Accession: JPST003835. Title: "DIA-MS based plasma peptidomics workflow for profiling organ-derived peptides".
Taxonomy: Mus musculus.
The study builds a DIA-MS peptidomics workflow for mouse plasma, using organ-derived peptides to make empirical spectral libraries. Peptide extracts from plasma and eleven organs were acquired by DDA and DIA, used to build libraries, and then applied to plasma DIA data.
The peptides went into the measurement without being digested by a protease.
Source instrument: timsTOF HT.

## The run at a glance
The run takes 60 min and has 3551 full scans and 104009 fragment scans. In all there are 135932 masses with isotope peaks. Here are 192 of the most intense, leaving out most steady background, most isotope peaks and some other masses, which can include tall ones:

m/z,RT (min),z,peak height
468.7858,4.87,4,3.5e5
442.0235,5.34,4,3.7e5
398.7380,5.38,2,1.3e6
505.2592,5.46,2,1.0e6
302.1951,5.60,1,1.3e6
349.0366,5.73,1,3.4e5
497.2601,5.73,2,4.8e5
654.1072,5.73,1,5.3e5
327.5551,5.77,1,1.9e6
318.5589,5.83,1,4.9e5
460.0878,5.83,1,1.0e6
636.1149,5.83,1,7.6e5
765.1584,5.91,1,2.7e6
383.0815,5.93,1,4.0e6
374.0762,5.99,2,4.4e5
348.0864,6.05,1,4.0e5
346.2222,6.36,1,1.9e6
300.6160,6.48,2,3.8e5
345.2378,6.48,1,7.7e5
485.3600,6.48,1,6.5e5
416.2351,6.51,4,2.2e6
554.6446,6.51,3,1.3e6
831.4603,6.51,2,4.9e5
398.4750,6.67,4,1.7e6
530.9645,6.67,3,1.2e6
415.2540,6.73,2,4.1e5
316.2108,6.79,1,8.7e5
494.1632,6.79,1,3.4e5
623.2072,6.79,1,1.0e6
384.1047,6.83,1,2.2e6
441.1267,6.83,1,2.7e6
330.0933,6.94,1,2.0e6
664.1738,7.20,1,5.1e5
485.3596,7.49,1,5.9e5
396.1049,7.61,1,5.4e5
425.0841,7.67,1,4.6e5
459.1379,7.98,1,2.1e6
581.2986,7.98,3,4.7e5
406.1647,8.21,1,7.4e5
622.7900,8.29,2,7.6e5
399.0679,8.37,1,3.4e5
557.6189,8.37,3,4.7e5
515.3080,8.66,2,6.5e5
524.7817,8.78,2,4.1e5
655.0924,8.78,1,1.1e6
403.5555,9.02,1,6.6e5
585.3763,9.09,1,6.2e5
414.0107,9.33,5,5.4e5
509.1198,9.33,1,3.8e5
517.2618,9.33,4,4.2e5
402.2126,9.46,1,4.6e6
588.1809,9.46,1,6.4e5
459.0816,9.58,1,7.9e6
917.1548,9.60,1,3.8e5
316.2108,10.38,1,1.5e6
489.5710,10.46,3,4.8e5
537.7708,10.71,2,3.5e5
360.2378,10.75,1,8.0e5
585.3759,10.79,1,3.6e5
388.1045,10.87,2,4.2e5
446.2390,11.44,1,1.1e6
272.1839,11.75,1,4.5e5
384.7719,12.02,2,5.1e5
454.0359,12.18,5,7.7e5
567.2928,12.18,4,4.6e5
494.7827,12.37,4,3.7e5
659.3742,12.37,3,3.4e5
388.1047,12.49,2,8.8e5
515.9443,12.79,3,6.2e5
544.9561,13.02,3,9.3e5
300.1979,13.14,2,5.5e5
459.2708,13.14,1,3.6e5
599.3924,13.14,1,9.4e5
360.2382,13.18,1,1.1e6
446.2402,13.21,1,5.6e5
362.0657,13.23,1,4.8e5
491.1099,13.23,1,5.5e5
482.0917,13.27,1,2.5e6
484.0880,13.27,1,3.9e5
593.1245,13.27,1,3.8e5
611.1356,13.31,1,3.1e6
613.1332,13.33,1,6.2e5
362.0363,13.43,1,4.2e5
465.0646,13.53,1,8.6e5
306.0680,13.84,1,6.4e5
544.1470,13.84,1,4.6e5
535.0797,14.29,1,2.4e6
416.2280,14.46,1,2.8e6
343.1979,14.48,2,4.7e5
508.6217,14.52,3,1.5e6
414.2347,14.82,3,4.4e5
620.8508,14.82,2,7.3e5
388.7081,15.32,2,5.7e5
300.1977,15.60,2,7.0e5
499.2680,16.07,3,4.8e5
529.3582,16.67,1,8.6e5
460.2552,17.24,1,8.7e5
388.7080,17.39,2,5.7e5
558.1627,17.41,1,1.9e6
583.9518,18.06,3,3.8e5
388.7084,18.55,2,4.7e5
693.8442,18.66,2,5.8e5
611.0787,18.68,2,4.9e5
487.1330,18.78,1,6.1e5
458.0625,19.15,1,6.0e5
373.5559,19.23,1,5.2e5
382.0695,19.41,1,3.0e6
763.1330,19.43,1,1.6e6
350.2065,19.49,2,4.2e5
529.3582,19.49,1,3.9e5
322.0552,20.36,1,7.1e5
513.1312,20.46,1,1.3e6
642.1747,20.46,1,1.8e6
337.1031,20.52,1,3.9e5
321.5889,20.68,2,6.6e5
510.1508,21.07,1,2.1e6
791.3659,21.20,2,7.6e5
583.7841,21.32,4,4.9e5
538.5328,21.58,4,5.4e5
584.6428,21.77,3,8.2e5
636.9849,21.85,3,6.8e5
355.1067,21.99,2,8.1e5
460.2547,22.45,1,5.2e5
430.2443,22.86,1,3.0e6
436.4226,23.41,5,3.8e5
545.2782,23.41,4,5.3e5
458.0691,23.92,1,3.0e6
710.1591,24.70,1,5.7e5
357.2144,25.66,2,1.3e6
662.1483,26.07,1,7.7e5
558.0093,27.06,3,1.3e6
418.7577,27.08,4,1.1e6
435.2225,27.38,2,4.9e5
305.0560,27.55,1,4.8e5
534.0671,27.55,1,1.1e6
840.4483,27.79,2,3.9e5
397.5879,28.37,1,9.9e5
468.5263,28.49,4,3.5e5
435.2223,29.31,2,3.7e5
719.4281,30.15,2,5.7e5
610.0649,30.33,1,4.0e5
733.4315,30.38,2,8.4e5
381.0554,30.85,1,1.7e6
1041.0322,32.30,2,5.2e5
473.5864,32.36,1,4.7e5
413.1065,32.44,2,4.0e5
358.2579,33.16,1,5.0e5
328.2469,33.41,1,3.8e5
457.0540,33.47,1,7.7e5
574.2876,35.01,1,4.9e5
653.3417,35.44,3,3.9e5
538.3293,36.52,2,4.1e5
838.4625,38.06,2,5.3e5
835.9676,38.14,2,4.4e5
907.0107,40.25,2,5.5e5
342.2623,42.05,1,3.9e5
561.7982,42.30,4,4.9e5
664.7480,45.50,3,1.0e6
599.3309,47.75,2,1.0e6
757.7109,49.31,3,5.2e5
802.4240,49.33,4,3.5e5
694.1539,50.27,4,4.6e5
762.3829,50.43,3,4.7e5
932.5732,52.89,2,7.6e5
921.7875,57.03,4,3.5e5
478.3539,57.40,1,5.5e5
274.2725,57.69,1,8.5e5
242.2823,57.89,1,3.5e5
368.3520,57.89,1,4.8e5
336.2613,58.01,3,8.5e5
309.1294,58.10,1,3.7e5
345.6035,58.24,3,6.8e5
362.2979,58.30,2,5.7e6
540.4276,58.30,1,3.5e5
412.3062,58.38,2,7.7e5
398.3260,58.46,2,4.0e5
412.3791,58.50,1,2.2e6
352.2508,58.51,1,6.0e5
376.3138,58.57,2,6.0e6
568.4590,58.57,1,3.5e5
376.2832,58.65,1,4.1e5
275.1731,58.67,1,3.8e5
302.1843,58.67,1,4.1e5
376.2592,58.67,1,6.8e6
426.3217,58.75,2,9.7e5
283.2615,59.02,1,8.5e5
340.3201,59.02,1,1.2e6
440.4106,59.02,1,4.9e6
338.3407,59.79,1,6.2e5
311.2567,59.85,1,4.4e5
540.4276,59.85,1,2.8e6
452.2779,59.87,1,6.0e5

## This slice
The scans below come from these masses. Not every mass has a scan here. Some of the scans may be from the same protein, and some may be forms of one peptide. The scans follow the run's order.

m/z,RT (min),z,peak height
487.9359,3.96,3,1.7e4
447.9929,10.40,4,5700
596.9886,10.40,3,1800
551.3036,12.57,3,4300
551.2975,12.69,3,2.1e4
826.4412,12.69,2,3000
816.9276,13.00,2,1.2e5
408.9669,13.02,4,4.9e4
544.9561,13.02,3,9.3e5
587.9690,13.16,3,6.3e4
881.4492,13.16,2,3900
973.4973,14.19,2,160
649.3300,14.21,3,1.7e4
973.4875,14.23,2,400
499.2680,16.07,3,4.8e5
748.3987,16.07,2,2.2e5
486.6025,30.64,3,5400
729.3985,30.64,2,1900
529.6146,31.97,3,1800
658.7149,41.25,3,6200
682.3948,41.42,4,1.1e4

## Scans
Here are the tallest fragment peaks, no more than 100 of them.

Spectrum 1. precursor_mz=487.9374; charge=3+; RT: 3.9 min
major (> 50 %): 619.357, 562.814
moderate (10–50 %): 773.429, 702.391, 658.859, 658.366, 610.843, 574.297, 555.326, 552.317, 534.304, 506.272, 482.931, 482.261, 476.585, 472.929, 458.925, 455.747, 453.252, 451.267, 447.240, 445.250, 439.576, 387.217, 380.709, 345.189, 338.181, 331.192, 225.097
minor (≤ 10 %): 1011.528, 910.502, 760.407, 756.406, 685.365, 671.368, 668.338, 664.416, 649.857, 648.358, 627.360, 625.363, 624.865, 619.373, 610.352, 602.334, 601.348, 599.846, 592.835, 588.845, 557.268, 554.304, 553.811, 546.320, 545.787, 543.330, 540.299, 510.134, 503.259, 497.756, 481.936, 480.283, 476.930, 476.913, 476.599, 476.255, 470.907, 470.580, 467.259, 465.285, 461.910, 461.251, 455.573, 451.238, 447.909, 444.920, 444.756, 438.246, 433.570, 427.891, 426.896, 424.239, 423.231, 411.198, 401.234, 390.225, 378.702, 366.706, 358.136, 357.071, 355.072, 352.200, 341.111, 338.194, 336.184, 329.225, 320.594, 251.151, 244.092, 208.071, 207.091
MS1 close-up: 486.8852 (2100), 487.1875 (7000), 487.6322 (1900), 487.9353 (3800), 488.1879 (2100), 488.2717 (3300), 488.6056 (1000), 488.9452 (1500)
Best match: SHILTHAKAKNNQ [99%]
From: Transcriptional repressor protein YY1 (Yy1, Q00899)
Peak labels: b2-H2O 207.09; b2 225.10; y2-NH3 244.09; internal HI 251.15; b6-H2O++ 336.18; b3 338.18; b6++ 345.19; internal LTH 352.20; y3-NH3 358.14; y7-NH3++ 378.70; b7++ 380.71; y7++ 387.22; internal THAK 438.25; b8++ 444.76; y8-NH3++ 447.24; b4 451.27; y8++ 455.75; y12+++ 458.93; internal HILT 465.29; b9++ 480.28; prec-H2O+++ 481.94; prec-NH3+++ 482.26; y9-NH3++ 497.76; y4 503.26; y9++ 506.27; b5-H2O 534.30; b5 552.32; y10-H2O++ 553.81; y10-NH3++ 554.30; y5-NH3 557.27; y10++ 562.81; y5 574.30; b11-NH3++ 592.84; b11++ 601.35; y11-H2O++ 610.35; y11-NH3++ 610.84; y11++ 619.36; b12-NH3++ 649.86; b12++ 658.37; b6-H2O 671.37; y6-NH3 685.37; y6 702.39; y7-NH3 756.41; b7 760.41; y7 773.43; y9 1011.53

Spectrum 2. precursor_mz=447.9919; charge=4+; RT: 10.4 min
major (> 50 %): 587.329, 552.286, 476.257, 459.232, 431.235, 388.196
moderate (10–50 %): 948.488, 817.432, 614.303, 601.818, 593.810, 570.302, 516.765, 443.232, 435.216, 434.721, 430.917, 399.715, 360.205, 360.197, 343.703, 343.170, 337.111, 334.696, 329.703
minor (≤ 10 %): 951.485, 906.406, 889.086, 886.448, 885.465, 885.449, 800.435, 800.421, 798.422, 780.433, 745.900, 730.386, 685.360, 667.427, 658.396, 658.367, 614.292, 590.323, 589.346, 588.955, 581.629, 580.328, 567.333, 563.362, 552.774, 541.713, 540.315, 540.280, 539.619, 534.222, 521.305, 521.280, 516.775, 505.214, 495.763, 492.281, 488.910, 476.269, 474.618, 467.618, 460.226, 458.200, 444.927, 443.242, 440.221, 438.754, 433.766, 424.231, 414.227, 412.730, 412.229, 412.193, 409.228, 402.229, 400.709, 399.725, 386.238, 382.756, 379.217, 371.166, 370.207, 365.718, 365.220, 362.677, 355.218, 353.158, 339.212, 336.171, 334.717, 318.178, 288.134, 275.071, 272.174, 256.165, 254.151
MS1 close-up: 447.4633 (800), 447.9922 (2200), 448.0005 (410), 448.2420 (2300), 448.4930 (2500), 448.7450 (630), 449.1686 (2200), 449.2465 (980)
Best match: RSGSAKVAFSAIRSTNH [99%]
From: Cerebellin-1 (Cbln1, Q9R171)
Peak labels: b7-H2O++ 334.70; b7++ 343.70; y3-H2O 353.16; a4 360.20; b8-H2O++ 370.21; y3 371.17; b8++ 379.22; internal SAKV 386.24; b4 388.20; y7++ 399.72; a5 431.24; y8-NH3++ 434.72; y8++ 443.23; y4 458.20; b5 459.23; y9++ 516.77; y10++ 552.29; b6-NH3 570.30; b6 587.33; y11++ 601.82; y5 614.30; y7 798.42; b16++ 817.43; y8 885.45; y8 iso1 886.45

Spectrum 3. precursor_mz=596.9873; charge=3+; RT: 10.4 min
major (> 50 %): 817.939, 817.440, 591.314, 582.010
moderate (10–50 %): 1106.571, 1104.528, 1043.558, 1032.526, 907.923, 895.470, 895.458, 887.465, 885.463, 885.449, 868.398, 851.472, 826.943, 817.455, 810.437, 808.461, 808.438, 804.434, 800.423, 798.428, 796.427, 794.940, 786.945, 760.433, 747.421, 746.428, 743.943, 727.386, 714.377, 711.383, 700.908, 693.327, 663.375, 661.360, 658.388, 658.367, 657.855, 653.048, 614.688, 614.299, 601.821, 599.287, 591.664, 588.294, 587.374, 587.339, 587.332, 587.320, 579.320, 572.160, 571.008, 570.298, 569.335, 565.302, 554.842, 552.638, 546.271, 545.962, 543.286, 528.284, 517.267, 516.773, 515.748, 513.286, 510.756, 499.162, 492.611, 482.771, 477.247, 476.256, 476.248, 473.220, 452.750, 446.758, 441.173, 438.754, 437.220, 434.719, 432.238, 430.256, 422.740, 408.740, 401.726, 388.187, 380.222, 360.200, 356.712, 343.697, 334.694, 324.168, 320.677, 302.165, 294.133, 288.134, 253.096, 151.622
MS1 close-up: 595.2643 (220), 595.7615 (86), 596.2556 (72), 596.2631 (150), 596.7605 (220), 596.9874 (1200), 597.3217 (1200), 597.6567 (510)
Same neutral mass as scan 2, at another charge and at about the same time. The peaks in common include that scan's b6, b7++, b16++, y5, y7, y8, y9++ and y11++.
Best match: RSGSAKVAFSAIRSTNH [99%]
From: Cerebellin-1 (Cbln1, Q9R171)
Peak labels: y2-NH3 253.10; b7-H2O++ 334.69; b7++ 343.70; a4 360.20; b4 388.19; y8-NH3++ 434.72; y4-NH3 441.17; b9++ 452.75; y9++ 516.77; y10-H2O++ 543.29; b6-NH3 570.30; b12-H2O++ 579.32; b6 587.33; prec-NH3+++ 591.31; y11++ 601.82; y5 614.30; b13-NH3++ 657.86; y6 727.39; b15++ 760.43; y7 798.43; b16-H2O++ 808.44; b16++ 817.44; b16++ iso1 817.94; y8 885.45; b9-NH3 887.47; y9 1032.53

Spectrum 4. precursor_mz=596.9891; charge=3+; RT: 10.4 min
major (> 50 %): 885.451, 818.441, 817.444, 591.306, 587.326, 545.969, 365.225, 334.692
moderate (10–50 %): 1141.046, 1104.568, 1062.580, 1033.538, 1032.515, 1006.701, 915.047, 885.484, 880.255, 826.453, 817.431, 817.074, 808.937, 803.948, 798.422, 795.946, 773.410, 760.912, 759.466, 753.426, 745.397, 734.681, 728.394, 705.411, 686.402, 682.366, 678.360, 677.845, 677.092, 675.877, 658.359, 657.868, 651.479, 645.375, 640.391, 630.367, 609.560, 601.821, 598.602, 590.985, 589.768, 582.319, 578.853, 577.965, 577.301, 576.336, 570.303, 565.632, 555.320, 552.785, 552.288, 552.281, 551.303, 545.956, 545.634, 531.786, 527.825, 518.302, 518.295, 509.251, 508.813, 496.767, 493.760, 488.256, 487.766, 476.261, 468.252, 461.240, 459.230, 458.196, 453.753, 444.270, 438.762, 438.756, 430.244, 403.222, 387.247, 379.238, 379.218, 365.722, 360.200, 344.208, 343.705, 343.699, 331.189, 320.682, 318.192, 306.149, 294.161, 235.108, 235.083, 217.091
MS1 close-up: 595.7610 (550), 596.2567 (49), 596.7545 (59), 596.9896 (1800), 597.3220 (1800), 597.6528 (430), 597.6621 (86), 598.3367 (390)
Same precursor as scan 3 and at about the same time. The peaks in common include scan 3's b6, b7++, b16++, y7, y8, y9 and y11++.
Best match: RSGSAKVAFSAIRSTNH [99%]
From: Cerebellin-1 (Cbln1, Q9R171)
Peak labels: b6++ 294.16; b7-H2O++ 334.69; b7++ 343.70; b8++ 379.22; y4 458.20; b5 459.23; b11++ 531.79; y10++ 552.28; b6-NH3 570.30; b6 587.33; prec-H2O+++ 590.99; prec-NH3+++ 591.31; y11++ 601.82; b13-NH3++ 657.87; b7 686.40; y15++ 773.41; y7 798.42; b16-NH3++ 808.94; b16++ 817.44; y8 885.45; y9 1032.52; b11 1062.58

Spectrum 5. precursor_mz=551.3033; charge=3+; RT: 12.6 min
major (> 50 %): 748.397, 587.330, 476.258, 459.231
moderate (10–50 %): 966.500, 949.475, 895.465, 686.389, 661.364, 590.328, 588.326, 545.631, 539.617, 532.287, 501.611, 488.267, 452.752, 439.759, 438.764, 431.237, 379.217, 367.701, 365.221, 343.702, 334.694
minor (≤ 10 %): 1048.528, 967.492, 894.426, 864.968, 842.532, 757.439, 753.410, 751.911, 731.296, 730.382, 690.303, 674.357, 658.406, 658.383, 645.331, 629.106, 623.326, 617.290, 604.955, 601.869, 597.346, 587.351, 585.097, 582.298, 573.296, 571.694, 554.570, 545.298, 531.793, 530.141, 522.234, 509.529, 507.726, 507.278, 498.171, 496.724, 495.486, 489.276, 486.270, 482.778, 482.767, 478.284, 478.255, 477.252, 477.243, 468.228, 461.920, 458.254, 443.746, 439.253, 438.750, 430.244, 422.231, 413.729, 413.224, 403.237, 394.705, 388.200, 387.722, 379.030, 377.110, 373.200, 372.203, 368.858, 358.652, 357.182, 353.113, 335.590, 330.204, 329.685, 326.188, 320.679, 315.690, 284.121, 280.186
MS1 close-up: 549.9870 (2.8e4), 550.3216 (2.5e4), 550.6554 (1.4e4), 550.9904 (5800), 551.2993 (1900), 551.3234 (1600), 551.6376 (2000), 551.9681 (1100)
Compared with scan 2, the neutral mass is about 137.05 Da lighter. Shared peaks include that scan's b4, b5, b6, b7++ and b8++. Shifted by that mass: scan 2's y5 to 477.24 (y4 here), y7 to 661.36 (y6 here), y8 to 748.40 (y7 here).
Best match: RSGSAKVAFSAIRSTN [99%]
From: Cerebellin-1 (Cbln1, Q9R171)
Peak labels: b7-H2O++ 334.69; b7++ 343.70; b8++ 379.22; b4 388.20; a5 431.24; b9-H2O++ 443.75; b9++ 452.75; b5 459.23; y4 477.24; b11++ 531.79; prec-H2O+++ 545.30; prec-NH3+++ 545.63; y5-NH3 573.30; b6 587.33; b12++ 588.33; y5 590.33; y11++ 597.35; a7 658.41; y6 661.36; b7 686.39; y7-H2O 730.38; y7 748.40; b15-NH3++ 751.91; b8 757.44; y8 895.47; y9-NH3 949.48; y9 966.50; y10-NH3 1048.53

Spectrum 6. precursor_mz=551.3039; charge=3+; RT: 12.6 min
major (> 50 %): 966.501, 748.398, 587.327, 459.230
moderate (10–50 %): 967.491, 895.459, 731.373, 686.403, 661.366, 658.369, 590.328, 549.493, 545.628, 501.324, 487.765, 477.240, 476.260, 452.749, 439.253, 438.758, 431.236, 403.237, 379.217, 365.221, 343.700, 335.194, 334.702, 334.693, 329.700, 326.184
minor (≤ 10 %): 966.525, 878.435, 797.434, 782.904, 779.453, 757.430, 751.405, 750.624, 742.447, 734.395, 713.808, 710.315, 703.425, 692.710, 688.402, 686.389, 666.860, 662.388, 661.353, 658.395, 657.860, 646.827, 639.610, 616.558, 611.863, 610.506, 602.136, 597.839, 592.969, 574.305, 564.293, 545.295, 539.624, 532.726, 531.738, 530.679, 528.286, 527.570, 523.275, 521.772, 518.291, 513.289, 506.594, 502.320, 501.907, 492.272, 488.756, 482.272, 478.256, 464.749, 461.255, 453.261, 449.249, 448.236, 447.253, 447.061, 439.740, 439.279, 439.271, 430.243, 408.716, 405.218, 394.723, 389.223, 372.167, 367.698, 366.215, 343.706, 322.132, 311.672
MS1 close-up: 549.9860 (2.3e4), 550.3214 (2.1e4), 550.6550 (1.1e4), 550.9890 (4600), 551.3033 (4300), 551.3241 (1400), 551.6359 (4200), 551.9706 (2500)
The same precursor as scan 5 and at about the same time. Recurring here: that scan's b8++, b9++, y4, y5, y6, y7, y8 and y9.
Best match: RSGSAKVAFSAIRSTN [99%]
From: Cerebellin-1 (Cbln1, Q9R171)
Peak labels: b7-H2O++ 334.69; b7++ 343.70; b8++ 379.22; a5 431.24; y8++ 448.24; b9++ 452.75; b5 459.23; y4 477.24; b10-NH3++ 487.77; b11-NH3++ 523.28; prec-H2O+++ 545.30; prec-NH3+++ 545.63; b6 587.33; y5 590.33; b13-NH3++ 657.86; a7 658.40; y6 661.37; b7 686.39; y7-NH3 731.37; y7 748.40; b15-H2O++ 751.41; b8 757.43; y8-NH3 878.44; y8 895.46; y9 966.50

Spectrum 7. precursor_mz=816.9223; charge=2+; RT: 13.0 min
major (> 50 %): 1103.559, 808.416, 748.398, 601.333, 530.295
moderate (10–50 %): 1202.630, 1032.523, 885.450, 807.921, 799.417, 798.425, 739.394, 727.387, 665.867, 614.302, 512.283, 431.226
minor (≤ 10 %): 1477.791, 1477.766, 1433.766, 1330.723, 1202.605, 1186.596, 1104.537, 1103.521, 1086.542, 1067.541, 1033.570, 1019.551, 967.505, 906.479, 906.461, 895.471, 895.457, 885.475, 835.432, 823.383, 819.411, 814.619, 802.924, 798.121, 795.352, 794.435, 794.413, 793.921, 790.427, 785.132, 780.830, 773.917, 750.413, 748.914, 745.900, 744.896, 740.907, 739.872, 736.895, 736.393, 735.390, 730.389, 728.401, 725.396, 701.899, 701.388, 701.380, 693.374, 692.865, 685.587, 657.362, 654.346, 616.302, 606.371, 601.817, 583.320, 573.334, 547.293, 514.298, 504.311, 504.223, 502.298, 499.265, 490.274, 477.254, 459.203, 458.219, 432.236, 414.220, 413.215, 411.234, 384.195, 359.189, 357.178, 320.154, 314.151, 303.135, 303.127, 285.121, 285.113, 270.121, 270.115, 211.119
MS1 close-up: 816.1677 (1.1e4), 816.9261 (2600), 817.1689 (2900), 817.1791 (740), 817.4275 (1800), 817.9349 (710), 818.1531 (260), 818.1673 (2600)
Compared with scan 2, the neutral mass is about 156.11 Da lighter. Shared peaks include that scan's y5, y7, y8 and y11++. Shifted by that mass, divided by the ion's charge: that scan's b5 to 303.13 (b4 here), b6 to 431.23 (b5 here), b16++ to 739.39 (b15++ here).
Best match: SGSAKVAFSAIRSTNH [99%]
From: Cerebellin-1 (Cbln1, Q9R171)
Peak labels: y2 270.12; b4-H2O 285.12; b4 303.13; b5-H2O 413.22; b5 431.23; a6 502.30; b6-H2O 512.28; b6 530.30; a7 573.33; b7-H2O 583.32; b7 601.33; y11++ 601.82; y5 614.30; y12-NH3++ 657.36; y12++ 665.87; y13-NH3++ 692.87; y13++ 701.38; y6 727.39; b8-H2O 730.39; y14-NH3++ 736.39; y14-NH3++ iso1 736.90; b15++ 739.39; y14++ 744.90; b8 748.40; y7 798.43; prec-H2O++ 807.92; prec-NH3++ 808.42; b9 835.43; y8 885.45; b10 906.46; b11 1019.55; y9 1032.52; y10-NH3 1086.54; y10 1103.56; y11 1202.63; y12 1330.72; b15 1477.77

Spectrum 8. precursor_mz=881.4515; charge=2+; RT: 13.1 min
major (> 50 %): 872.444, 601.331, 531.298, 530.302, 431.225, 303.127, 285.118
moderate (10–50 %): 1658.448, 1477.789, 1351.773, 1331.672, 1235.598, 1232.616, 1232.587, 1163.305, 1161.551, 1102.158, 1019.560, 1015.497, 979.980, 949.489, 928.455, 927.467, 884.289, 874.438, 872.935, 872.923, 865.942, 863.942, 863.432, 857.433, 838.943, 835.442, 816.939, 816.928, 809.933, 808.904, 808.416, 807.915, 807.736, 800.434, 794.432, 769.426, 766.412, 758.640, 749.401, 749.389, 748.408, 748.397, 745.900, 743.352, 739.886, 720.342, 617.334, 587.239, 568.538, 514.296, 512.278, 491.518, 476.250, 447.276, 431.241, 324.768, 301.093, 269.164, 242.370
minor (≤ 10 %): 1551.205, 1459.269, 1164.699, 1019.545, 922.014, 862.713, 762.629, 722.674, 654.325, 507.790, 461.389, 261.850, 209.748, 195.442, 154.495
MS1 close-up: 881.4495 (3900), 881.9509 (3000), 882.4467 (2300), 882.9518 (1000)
Compared with scan 7, the neutral mass is about 129.06 Da heavier. Recurring here: scan 7's b4, b5, b6, b7, b8, b9, b11 and b15. Moved by the same mass: that scan's y5 to 743.35 (y6 here), y7 to 927.47 (y8 here), y10 to 1232.62 (y11 here), y11 to 1331.67 (y12 here).
Best match: SGSAKVAFSAIRSTNHE [99%]
From: Cerebellin-1 (Cbln1, Q9R171)
Peak labels: y2 285.12; b4 303.13; b5 431.23; b6-H2O 512.28; b6 530.30; y5 587.24; b7 601.33; y6 743.35; b8 748.40; b16++ 807.92; b16++ iso1 808.42; b9 835.44; prec-H2O++ 872.44; prec-NH3++ 872.94; y8 927.47; b11 1019.55; y10 1161.55; y11 1232.62; y12 1331.67; b15 1477.79

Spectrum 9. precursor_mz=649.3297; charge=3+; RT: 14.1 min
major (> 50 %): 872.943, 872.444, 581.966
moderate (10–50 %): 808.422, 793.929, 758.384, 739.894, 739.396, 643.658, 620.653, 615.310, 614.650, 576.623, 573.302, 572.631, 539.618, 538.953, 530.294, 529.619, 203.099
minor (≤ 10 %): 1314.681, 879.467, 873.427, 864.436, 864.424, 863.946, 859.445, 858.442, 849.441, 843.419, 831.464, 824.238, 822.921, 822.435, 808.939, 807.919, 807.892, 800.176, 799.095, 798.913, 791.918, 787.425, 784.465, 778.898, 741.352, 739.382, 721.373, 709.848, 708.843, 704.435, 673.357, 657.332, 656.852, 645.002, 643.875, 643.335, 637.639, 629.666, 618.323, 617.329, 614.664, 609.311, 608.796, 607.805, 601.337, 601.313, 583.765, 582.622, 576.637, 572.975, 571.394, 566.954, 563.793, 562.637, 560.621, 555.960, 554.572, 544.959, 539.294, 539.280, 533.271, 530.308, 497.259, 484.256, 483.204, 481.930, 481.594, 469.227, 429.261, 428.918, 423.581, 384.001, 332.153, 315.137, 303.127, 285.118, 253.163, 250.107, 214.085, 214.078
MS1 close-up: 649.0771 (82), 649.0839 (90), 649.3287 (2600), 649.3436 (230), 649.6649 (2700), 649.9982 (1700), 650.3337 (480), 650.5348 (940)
Relative to scan 8, this peptide measures about 184.08 Da heavier. Shared peaks include scan 8's b4, b6, b7 and b16++.
Best match: SGSAKVAFSAIRSTNHEPS [90%]
From: Cerebellin-1 (Cbln1, Q9R171)
Peak labels: y2 203.10; b3-H2O 214.09; b4-H2O 285.12; b4 303.13; b6 530.29; y17+++ 601.31; b7 601.34; prec-H2O+++ 643.34; prec-NH3+++ 643.66; b14-H2O++ 673.36; y13++ 708.84; b15++ 739.40; b15++ iso1 739.89; y14++ 758.38; b16-H2O++ 798.91; b16++ 807.92; y15++ 822.44; y16-NH3++ 849.44; b17-NH3++ 863.95; b17++ 872.44; b17++ iso1 872.94

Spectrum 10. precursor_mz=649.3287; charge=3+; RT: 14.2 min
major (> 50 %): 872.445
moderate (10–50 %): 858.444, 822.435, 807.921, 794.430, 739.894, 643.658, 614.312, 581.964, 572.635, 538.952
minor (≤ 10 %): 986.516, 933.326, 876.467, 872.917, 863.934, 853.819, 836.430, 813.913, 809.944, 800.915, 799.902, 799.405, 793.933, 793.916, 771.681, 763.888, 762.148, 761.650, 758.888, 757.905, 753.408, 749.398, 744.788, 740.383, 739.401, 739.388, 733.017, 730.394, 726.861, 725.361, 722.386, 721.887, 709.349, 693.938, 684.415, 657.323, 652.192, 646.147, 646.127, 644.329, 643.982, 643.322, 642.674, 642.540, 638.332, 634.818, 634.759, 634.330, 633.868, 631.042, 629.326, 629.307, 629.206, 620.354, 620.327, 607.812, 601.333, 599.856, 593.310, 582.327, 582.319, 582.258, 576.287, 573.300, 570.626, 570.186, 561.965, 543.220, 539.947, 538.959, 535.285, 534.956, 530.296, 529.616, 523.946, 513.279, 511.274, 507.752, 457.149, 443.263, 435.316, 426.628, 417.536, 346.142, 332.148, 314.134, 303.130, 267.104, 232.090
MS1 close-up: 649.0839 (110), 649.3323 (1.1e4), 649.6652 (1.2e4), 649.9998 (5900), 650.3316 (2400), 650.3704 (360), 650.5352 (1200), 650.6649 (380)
The same precursor as scan 9 and at about the same time. Shared peaks include that scan's b4, b6, b7, b15++, b16++, b17++ and y15++.
Best match: SGSAKVAFSAIRSTNHEPS [90%]
From: Cerebellin-1 (Cbln1, Q9R171)
Peak labels: b3 232.09; b4 303.13; y3-H2O 314.13; y3 332.15; b6 530.30; b7 601.33; prec-H2O+++ 643.32; prec-NH3+++ 643.66; b8-H2O 730.39; b15++ 739.39; b16-NH3++ 799.41; b16-NH3++ iso1 799.90; b16++ 807.92; y15-NH3++ 813.91; y15++ 822.44; b17-NH3++ 863.93; b17++ 872.45

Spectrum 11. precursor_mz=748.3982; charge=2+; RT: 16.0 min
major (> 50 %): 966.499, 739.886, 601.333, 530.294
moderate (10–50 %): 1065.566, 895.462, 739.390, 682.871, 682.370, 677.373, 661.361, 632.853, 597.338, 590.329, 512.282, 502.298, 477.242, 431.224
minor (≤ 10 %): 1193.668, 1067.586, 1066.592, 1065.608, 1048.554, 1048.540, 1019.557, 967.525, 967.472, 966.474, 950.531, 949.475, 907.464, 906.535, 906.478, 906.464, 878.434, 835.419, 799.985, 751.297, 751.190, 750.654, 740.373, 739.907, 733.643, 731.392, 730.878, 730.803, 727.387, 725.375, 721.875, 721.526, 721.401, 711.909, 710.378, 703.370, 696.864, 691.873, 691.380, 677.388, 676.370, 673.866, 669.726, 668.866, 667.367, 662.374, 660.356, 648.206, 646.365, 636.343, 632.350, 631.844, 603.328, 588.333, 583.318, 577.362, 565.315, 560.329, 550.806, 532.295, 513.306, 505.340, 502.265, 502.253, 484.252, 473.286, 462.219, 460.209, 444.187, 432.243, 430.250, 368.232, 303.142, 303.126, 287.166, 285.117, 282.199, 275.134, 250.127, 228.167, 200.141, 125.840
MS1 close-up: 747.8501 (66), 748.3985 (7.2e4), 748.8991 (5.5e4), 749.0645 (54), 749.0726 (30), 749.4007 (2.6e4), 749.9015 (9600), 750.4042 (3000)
Relative to scan 7, this peptide measures about 137.05 Da lighter. Shared peaks include that scan's b4, b5, b6, b7, b9, b10 and b11. Shifted by that mass: scan 7's y5 to 477.24 (y4 here), y6 to 590.33 (y5 here), y7 to 661.36 (y6 here), y9 to 895.46 (y8 here), y10 to 966.50 (y9 here).
Best match: SGSAKVAFSAIRSTN [99%]
From: Cerebellin-1 (Cbln1, Q9R171)
Peak labels: internal AK 200.14; a4 275.13; b4-H2O 285.12; b4 303.13; b5 431.22; y4-NH3 460.21; y4 477.24; a6 502.30; b6-H2O 512.28; b6 530.29; b7-H2O 583.32; b12++ 588.33; y5 590.33; y11++ 597.34; b7 601.33; b13++ 631.84; y12++ 632.85; y6 661.36; y13-H2O++ 667.37; b14-NH3++ 673.87; y13++ 676.37; b14++ 682.37; b14++ iso1 682.87; prec-H2O++ 739.39; prec-NH3++ 739.89; b9 835.42; y8-NH3 878.43; y8 895.46; b10 906.46; b10 iso1 907.46; y9-NH3 949.48; y9 966.50; b11 1019.56; y10-NH3 1048.54; y10 1065.57; y11 1193.67

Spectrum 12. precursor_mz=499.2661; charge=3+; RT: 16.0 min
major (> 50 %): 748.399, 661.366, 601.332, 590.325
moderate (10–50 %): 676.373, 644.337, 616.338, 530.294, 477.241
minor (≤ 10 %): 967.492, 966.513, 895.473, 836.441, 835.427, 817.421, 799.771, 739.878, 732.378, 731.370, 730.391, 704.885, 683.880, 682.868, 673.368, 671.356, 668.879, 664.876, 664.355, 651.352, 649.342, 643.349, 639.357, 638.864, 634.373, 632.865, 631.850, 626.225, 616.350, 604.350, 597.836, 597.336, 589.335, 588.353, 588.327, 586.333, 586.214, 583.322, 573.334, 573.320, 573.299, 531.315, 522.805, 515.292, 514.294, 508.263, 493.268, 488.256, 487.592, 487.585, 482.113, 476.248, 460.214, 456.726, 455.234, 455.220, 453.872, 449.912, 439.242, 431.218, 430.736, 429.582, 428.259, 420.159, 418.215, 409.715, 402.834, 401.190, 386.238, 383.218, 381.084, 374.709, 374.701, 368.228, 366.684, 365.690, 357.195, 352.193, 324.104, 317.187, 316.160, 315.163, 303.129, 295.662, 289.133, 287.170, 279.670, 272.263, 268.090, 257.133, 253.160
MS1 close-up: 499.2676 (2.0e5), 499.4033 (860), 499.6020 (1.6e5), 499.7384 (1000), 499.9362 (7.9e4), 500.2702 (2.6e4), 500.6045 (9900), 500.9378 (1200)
Same neutral mass as scan 11, in a different charge state and at about the same time. The peaks in common include scan 11's y4, y5, y6, y8, y9, y11++, y12++ and y13++.
Best match: SGSAKVAFSAIRSTN [99%]
From: Cerebellin-1 (Cbln1, Q9R171)
Peak labels: b6-NH3++ 257.13; internal SAK 287.17; y5++ 295.66; b4 303.13; y7-H2O++ 365.69; b8++ 374.70; internal SAKV 386.24; b9++ 418.22; internal SAIR 428.26; b5 431.22; y4-NH3 460.21; y4 477.24; prec-H2O+++ 493.27; b6 530.29; y5-NH3 573.30; a7 573.33; b7-H2O 583.32; b12++ 588.33; y5 590.33; y11++ 597.34; b7 601.33; b13++ 631.85; y12++ 632.87; y6-H2O 643.35; y6-NH3 644.34; y6 661.37; b14-H2O++ 673.37; y13++ 676.37; y14++ 704.89; b8-H2O 730.39; b8-NH3 731.37; b8 748.40; b9-H2O 817.42; b9 835.43; y8 895.47; y9 966.51

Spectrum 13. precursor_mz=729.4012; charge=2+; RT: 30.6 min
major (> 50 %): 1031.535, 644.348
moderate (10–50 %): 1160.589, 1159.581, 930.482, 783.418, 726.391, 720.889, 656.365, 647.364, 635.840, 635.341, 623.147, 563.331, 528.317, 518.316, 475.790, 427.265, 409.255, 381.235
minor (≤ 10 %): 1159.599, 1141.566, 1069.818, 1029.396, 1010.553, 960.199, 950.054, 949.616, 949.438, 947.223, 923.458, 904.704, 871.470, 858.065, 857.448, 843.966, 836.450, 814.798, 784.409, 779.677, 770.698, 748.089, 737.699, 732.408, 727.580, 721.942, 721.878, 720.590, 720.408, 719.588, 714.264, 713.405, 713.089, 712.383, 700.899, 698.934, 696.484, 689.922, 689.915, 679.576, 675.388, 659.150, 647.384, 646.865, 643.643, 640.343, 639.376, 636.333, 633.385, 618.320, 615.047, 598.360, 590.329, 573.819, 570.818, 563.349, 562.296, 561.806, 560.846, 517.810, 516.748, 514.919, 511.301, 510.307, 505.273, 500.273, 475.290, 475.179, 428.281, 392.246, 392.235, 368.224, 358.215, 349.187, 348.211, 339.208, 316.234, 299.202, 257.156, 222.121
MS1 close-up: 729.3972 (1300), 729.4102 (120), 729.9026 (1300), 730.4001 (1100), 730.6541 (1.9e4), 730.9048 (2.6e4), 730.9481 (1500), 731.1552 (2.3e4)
Best match: GIKQTFGYGARLF [99%]
From: Activator of 90 kDa heat shock protein ATPase homolog 1 (Ahsa1, Q8BK64)
Peak labels: b3 299.20; b4-H2O 409.26; b4 427.27; b5-H2O 510.31; b5 528.32; y5 563.33; y11-H2O++ 635.34; y11-NH3++ 635.84; y11++ 644.35; b12++ 646.87; b12++ iso1 647.36; b6 675.39; y12++ 700.90; prec-NH3++ 720.89; y6 726.39; b7 732.41; y7 783.42; y8 930.48; y9 1031.54; y10-H2O 1141.57; y10 1159.58

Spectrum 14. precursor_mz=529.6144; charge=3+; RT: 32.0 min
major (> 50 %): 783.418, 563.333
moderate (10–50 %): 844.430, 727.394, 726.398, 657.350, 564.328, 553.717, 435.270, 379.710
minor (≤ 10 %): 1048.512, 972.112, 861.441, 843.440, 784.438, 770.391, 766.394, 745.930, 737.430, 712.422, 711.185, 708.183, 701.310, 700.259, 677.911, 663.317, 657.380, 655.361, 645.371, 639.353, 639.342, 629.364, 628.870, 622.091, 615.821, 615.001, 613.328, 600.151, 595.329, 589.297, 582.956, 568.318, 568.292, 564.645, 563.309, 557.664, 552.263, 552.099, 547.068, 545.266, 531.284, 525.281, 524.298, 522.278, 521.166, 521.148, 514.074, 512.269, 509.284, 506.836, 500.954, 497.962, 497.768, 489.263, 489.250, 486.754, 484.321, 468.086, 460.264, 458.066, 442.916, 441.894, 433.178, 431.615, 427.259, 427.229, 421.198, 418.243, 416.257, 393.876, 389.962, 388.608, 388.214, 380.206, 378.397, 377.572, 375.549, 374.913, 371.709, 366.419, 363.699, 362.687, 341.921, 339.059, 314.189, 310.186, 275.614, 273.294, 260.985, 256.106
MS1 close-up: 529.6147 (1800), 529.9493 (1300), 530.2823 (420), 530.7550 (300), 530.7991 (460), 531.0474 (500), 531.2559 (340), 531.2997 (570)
Against scan 13, this peptide measures about 129.03 Da heavier. Recurring here: that scan's y5, y6 and y7. Moved by the same mass: scan 13's b5 to 657.35 (b6 here), b7 to 861.44 (b8 here).
Best match: EGIKQTFGYGARLF [90%]
From: Activator of 90 kDa heat shock protein ATPase homolog 1 (Ahsa1, Q8BK64)
Peak labels: y6++ 363.70; y3-NH3 418.24; y3 435.27; y5 563.33; a6 629.36; b6-H2O 639.34; b6 657.35; y6 726.40; y7-NH3 766.39; y7 783.42; b8-H2O 843.44; b8-NH3 844.43; b8 861.44

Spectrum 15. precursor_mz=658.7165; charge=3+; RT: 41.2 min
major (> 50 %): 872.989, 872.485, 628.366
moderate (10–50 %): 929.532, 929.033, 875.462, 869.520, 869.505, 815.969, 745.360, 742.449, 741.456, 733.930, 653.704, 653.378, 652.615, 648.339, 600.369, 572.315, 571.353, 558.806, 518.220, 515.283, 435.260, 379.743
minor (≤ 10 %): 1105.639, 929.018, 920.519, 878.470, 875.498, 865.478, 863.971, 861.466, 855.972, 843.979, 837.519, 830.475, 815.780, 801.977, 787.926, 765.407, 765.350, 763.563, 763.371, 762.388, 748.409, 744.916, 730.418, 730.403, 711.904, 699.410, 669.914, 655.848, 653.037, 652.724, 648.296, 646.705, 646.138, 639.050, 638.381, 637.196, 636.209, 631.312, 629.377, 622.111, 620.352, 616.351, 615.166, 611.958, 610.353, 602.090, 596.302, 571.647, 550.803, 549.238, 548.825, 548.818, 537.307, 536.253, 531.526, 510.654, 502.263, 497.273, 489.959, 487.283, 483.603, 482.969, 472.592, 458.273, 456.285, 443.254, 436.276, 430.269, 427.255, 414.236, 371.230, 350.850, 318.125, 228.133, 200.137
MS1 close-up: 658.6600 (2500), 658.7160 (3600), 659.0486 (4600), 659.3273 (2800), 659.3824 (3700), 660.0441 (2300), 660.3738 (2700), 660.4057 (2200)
Best match: AVKDTILQLNLKEYNLV [99%]
From: Guanine nucleotide-binding protein subunit alpha-11 (Gna11, P21278) (or a close relative)
Peak labels: b7++ 371.23; b4 414.24; b8++ 435.26; internal TILQ 456.29; b5-H2O 497.27; b5 515.28; b10++ 548.82; a6 600.37; b6-H2O 610.35; b6 628.37; prec-NH3+++ 653.04; y12++ 730.42; b13++ 733.93; b7 741.46; y6 765.41; y7-NH3 861.47; b15-NH3++ 863.97; b8 869.51; b15++ 872.49; b15++ iso1 872.99; b16-NH3++ 920.52; b16++ 929.03; y9 1105.64

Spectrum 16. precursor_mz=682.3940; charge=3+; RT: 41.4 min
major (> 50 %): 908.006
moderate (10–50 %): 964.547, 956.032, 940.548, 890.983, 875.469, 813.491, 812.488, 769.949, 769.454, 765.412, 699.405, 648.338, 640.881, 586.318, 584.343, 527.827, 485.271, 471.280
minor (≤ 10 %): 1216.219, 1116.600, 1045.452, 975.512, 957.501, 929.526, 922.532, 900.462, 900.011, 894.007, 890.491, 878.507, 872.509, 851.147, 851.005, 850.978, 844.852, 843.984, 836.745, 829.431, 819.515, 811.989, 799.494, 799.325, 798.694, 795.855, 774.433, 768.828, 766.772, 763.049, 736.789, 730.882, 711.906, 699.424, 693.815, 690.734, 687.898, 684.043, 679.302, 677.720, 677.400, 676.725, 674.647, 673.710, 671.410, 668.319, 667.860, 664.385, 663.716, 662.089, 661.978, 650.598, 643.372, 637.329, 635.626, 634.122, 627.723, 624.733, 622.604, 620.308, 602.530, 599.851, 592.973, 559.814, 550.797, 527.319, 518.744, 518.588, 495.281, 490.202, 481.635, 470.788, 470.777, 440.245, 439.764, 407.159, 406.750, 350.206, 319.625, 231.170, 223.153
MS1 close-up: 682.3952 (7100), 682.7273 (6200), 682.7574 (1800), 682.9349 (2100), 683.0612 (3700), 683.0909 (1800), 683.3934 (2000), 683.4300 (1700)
Compared with scan 15, the neutral mass is about 71.03 Da heavier. Shared peaks include scan 15's y6. Moved by the same mass, divided by the ion's charge: scan 15's b4 to 485.27 (b5 here), b5 to 586.32 (b6 here), b6 to 699.41 (b7 here), b7 to 812.49 (b8 here), b7++ to 406.75 (b8++ here).
Best match: AAVKDTILQLNLKEYNLV [99%]
From: Guanine nucleotide-binding protein subunit alpha-11 (Gna11, P21278) (or a close relative)
Peak labels: y2 231.17; b7++ 350.21; b8++ 406.75; internal EYN 407.16; b9++ 470.78; b5 485.27; b10++ 527.32; b11++ 584.34; b6 586.32; b12++ 640.88; a7 671.41; prec-NH3+++ 676.73; b7 699.41; y6 765.41; b14++ 769.45; b14++ iso1 769.95; b8 812.49; b15++ 850.98; y7 878.51; y15-NH3++ 894.01; b16++ 908.01; b9-H2O 922.53; b9 940.55; b17-NH3++ 956.03; b17++ 964.55; y8-NH3 975.51

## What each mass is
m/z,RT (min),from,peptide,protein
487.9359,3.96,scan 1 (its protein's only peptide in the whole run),SHILTHAKAKNNQ,Yy1 (rests on one peptide)
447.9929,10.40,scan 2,RSGSAKVAFSAIRSTNH,Cbln1
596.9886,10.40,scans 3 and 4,RSGSAKVAFSAIRSTNH,Cbln1
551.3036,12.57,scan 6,RSGSAKVAFSAIRSTN,Cbln1
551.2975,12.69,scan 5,RSGSAKVAFSAIRSTN,Cbln1
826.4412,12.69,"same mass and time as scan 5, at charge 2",RSGSAKVAFSAIRSTN,Cbln1
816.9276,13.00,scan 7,SGSAKVAFSAIRSTNH,Cbln1
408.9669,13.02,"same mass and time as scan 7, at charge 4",SGSAKVAFSAIRSTNH,Cbln1
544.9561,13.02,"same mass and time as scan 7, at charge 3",SGSAKVAFSAIRSTNH,Cbln1
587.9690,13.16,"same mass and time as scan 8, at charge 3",SGSAKVAFSAIRSTNHE,Cbln1
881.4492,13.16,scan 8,SGSAKVAFSAIRSTNHE,Cbln1
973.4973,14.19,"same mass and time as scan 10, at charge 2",SGSAKVAFSAIRSTNHEPS,Cbln1
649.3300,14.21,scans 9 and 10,SGSAKVAFSAIRSTNHEPS,Cbln1
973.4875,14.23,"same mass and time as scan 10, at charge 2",SGSAKVAFSAIRSTNHEPS,Cbln1
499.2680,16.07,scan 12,SGSAKVAFSAIRSTN,Cbln1
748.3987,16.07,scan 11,SGSAKVAFSAIRSTN,Cbln1
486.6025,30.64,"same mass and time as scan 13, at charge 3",GIKQTFGYGARLF,Ahsa1
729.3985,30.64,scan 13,GIKQTFGYGARLF,Ahsa1
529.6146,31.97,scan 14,EGIKQTFGYGARLF,Ahsa1
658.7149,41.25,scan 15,AVKDTILQLNLKEYNLV,Gna11 (or a close relative)
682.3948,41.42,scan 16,AAVKDTILQLNLKEYNLV,Gna11 (or a close relative)

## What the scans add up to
- Scans 2, 3, 4, 5, 6, 7, 8, 9, 10, 11 and 12: 6 peptides of Cerebellin-1 (Cbln1, Q9R171). These scans cover residues 56-75 of its 193 residues.
- Scans 13 and 14: 2 peptides of Activator of 90 kDa heat shock protein ATPase homolog 1 (Ahsa1, Q8BK64). These scans cover residues 325-338 of its 338 residues.
- Scans 15 and 16: 2 peptides of Guanine nucleotide-binding protein subunit alpha-11 (Gna11, P21278). These scans cover residues 342-359 of its 359 residues. Each could also come from a close relative.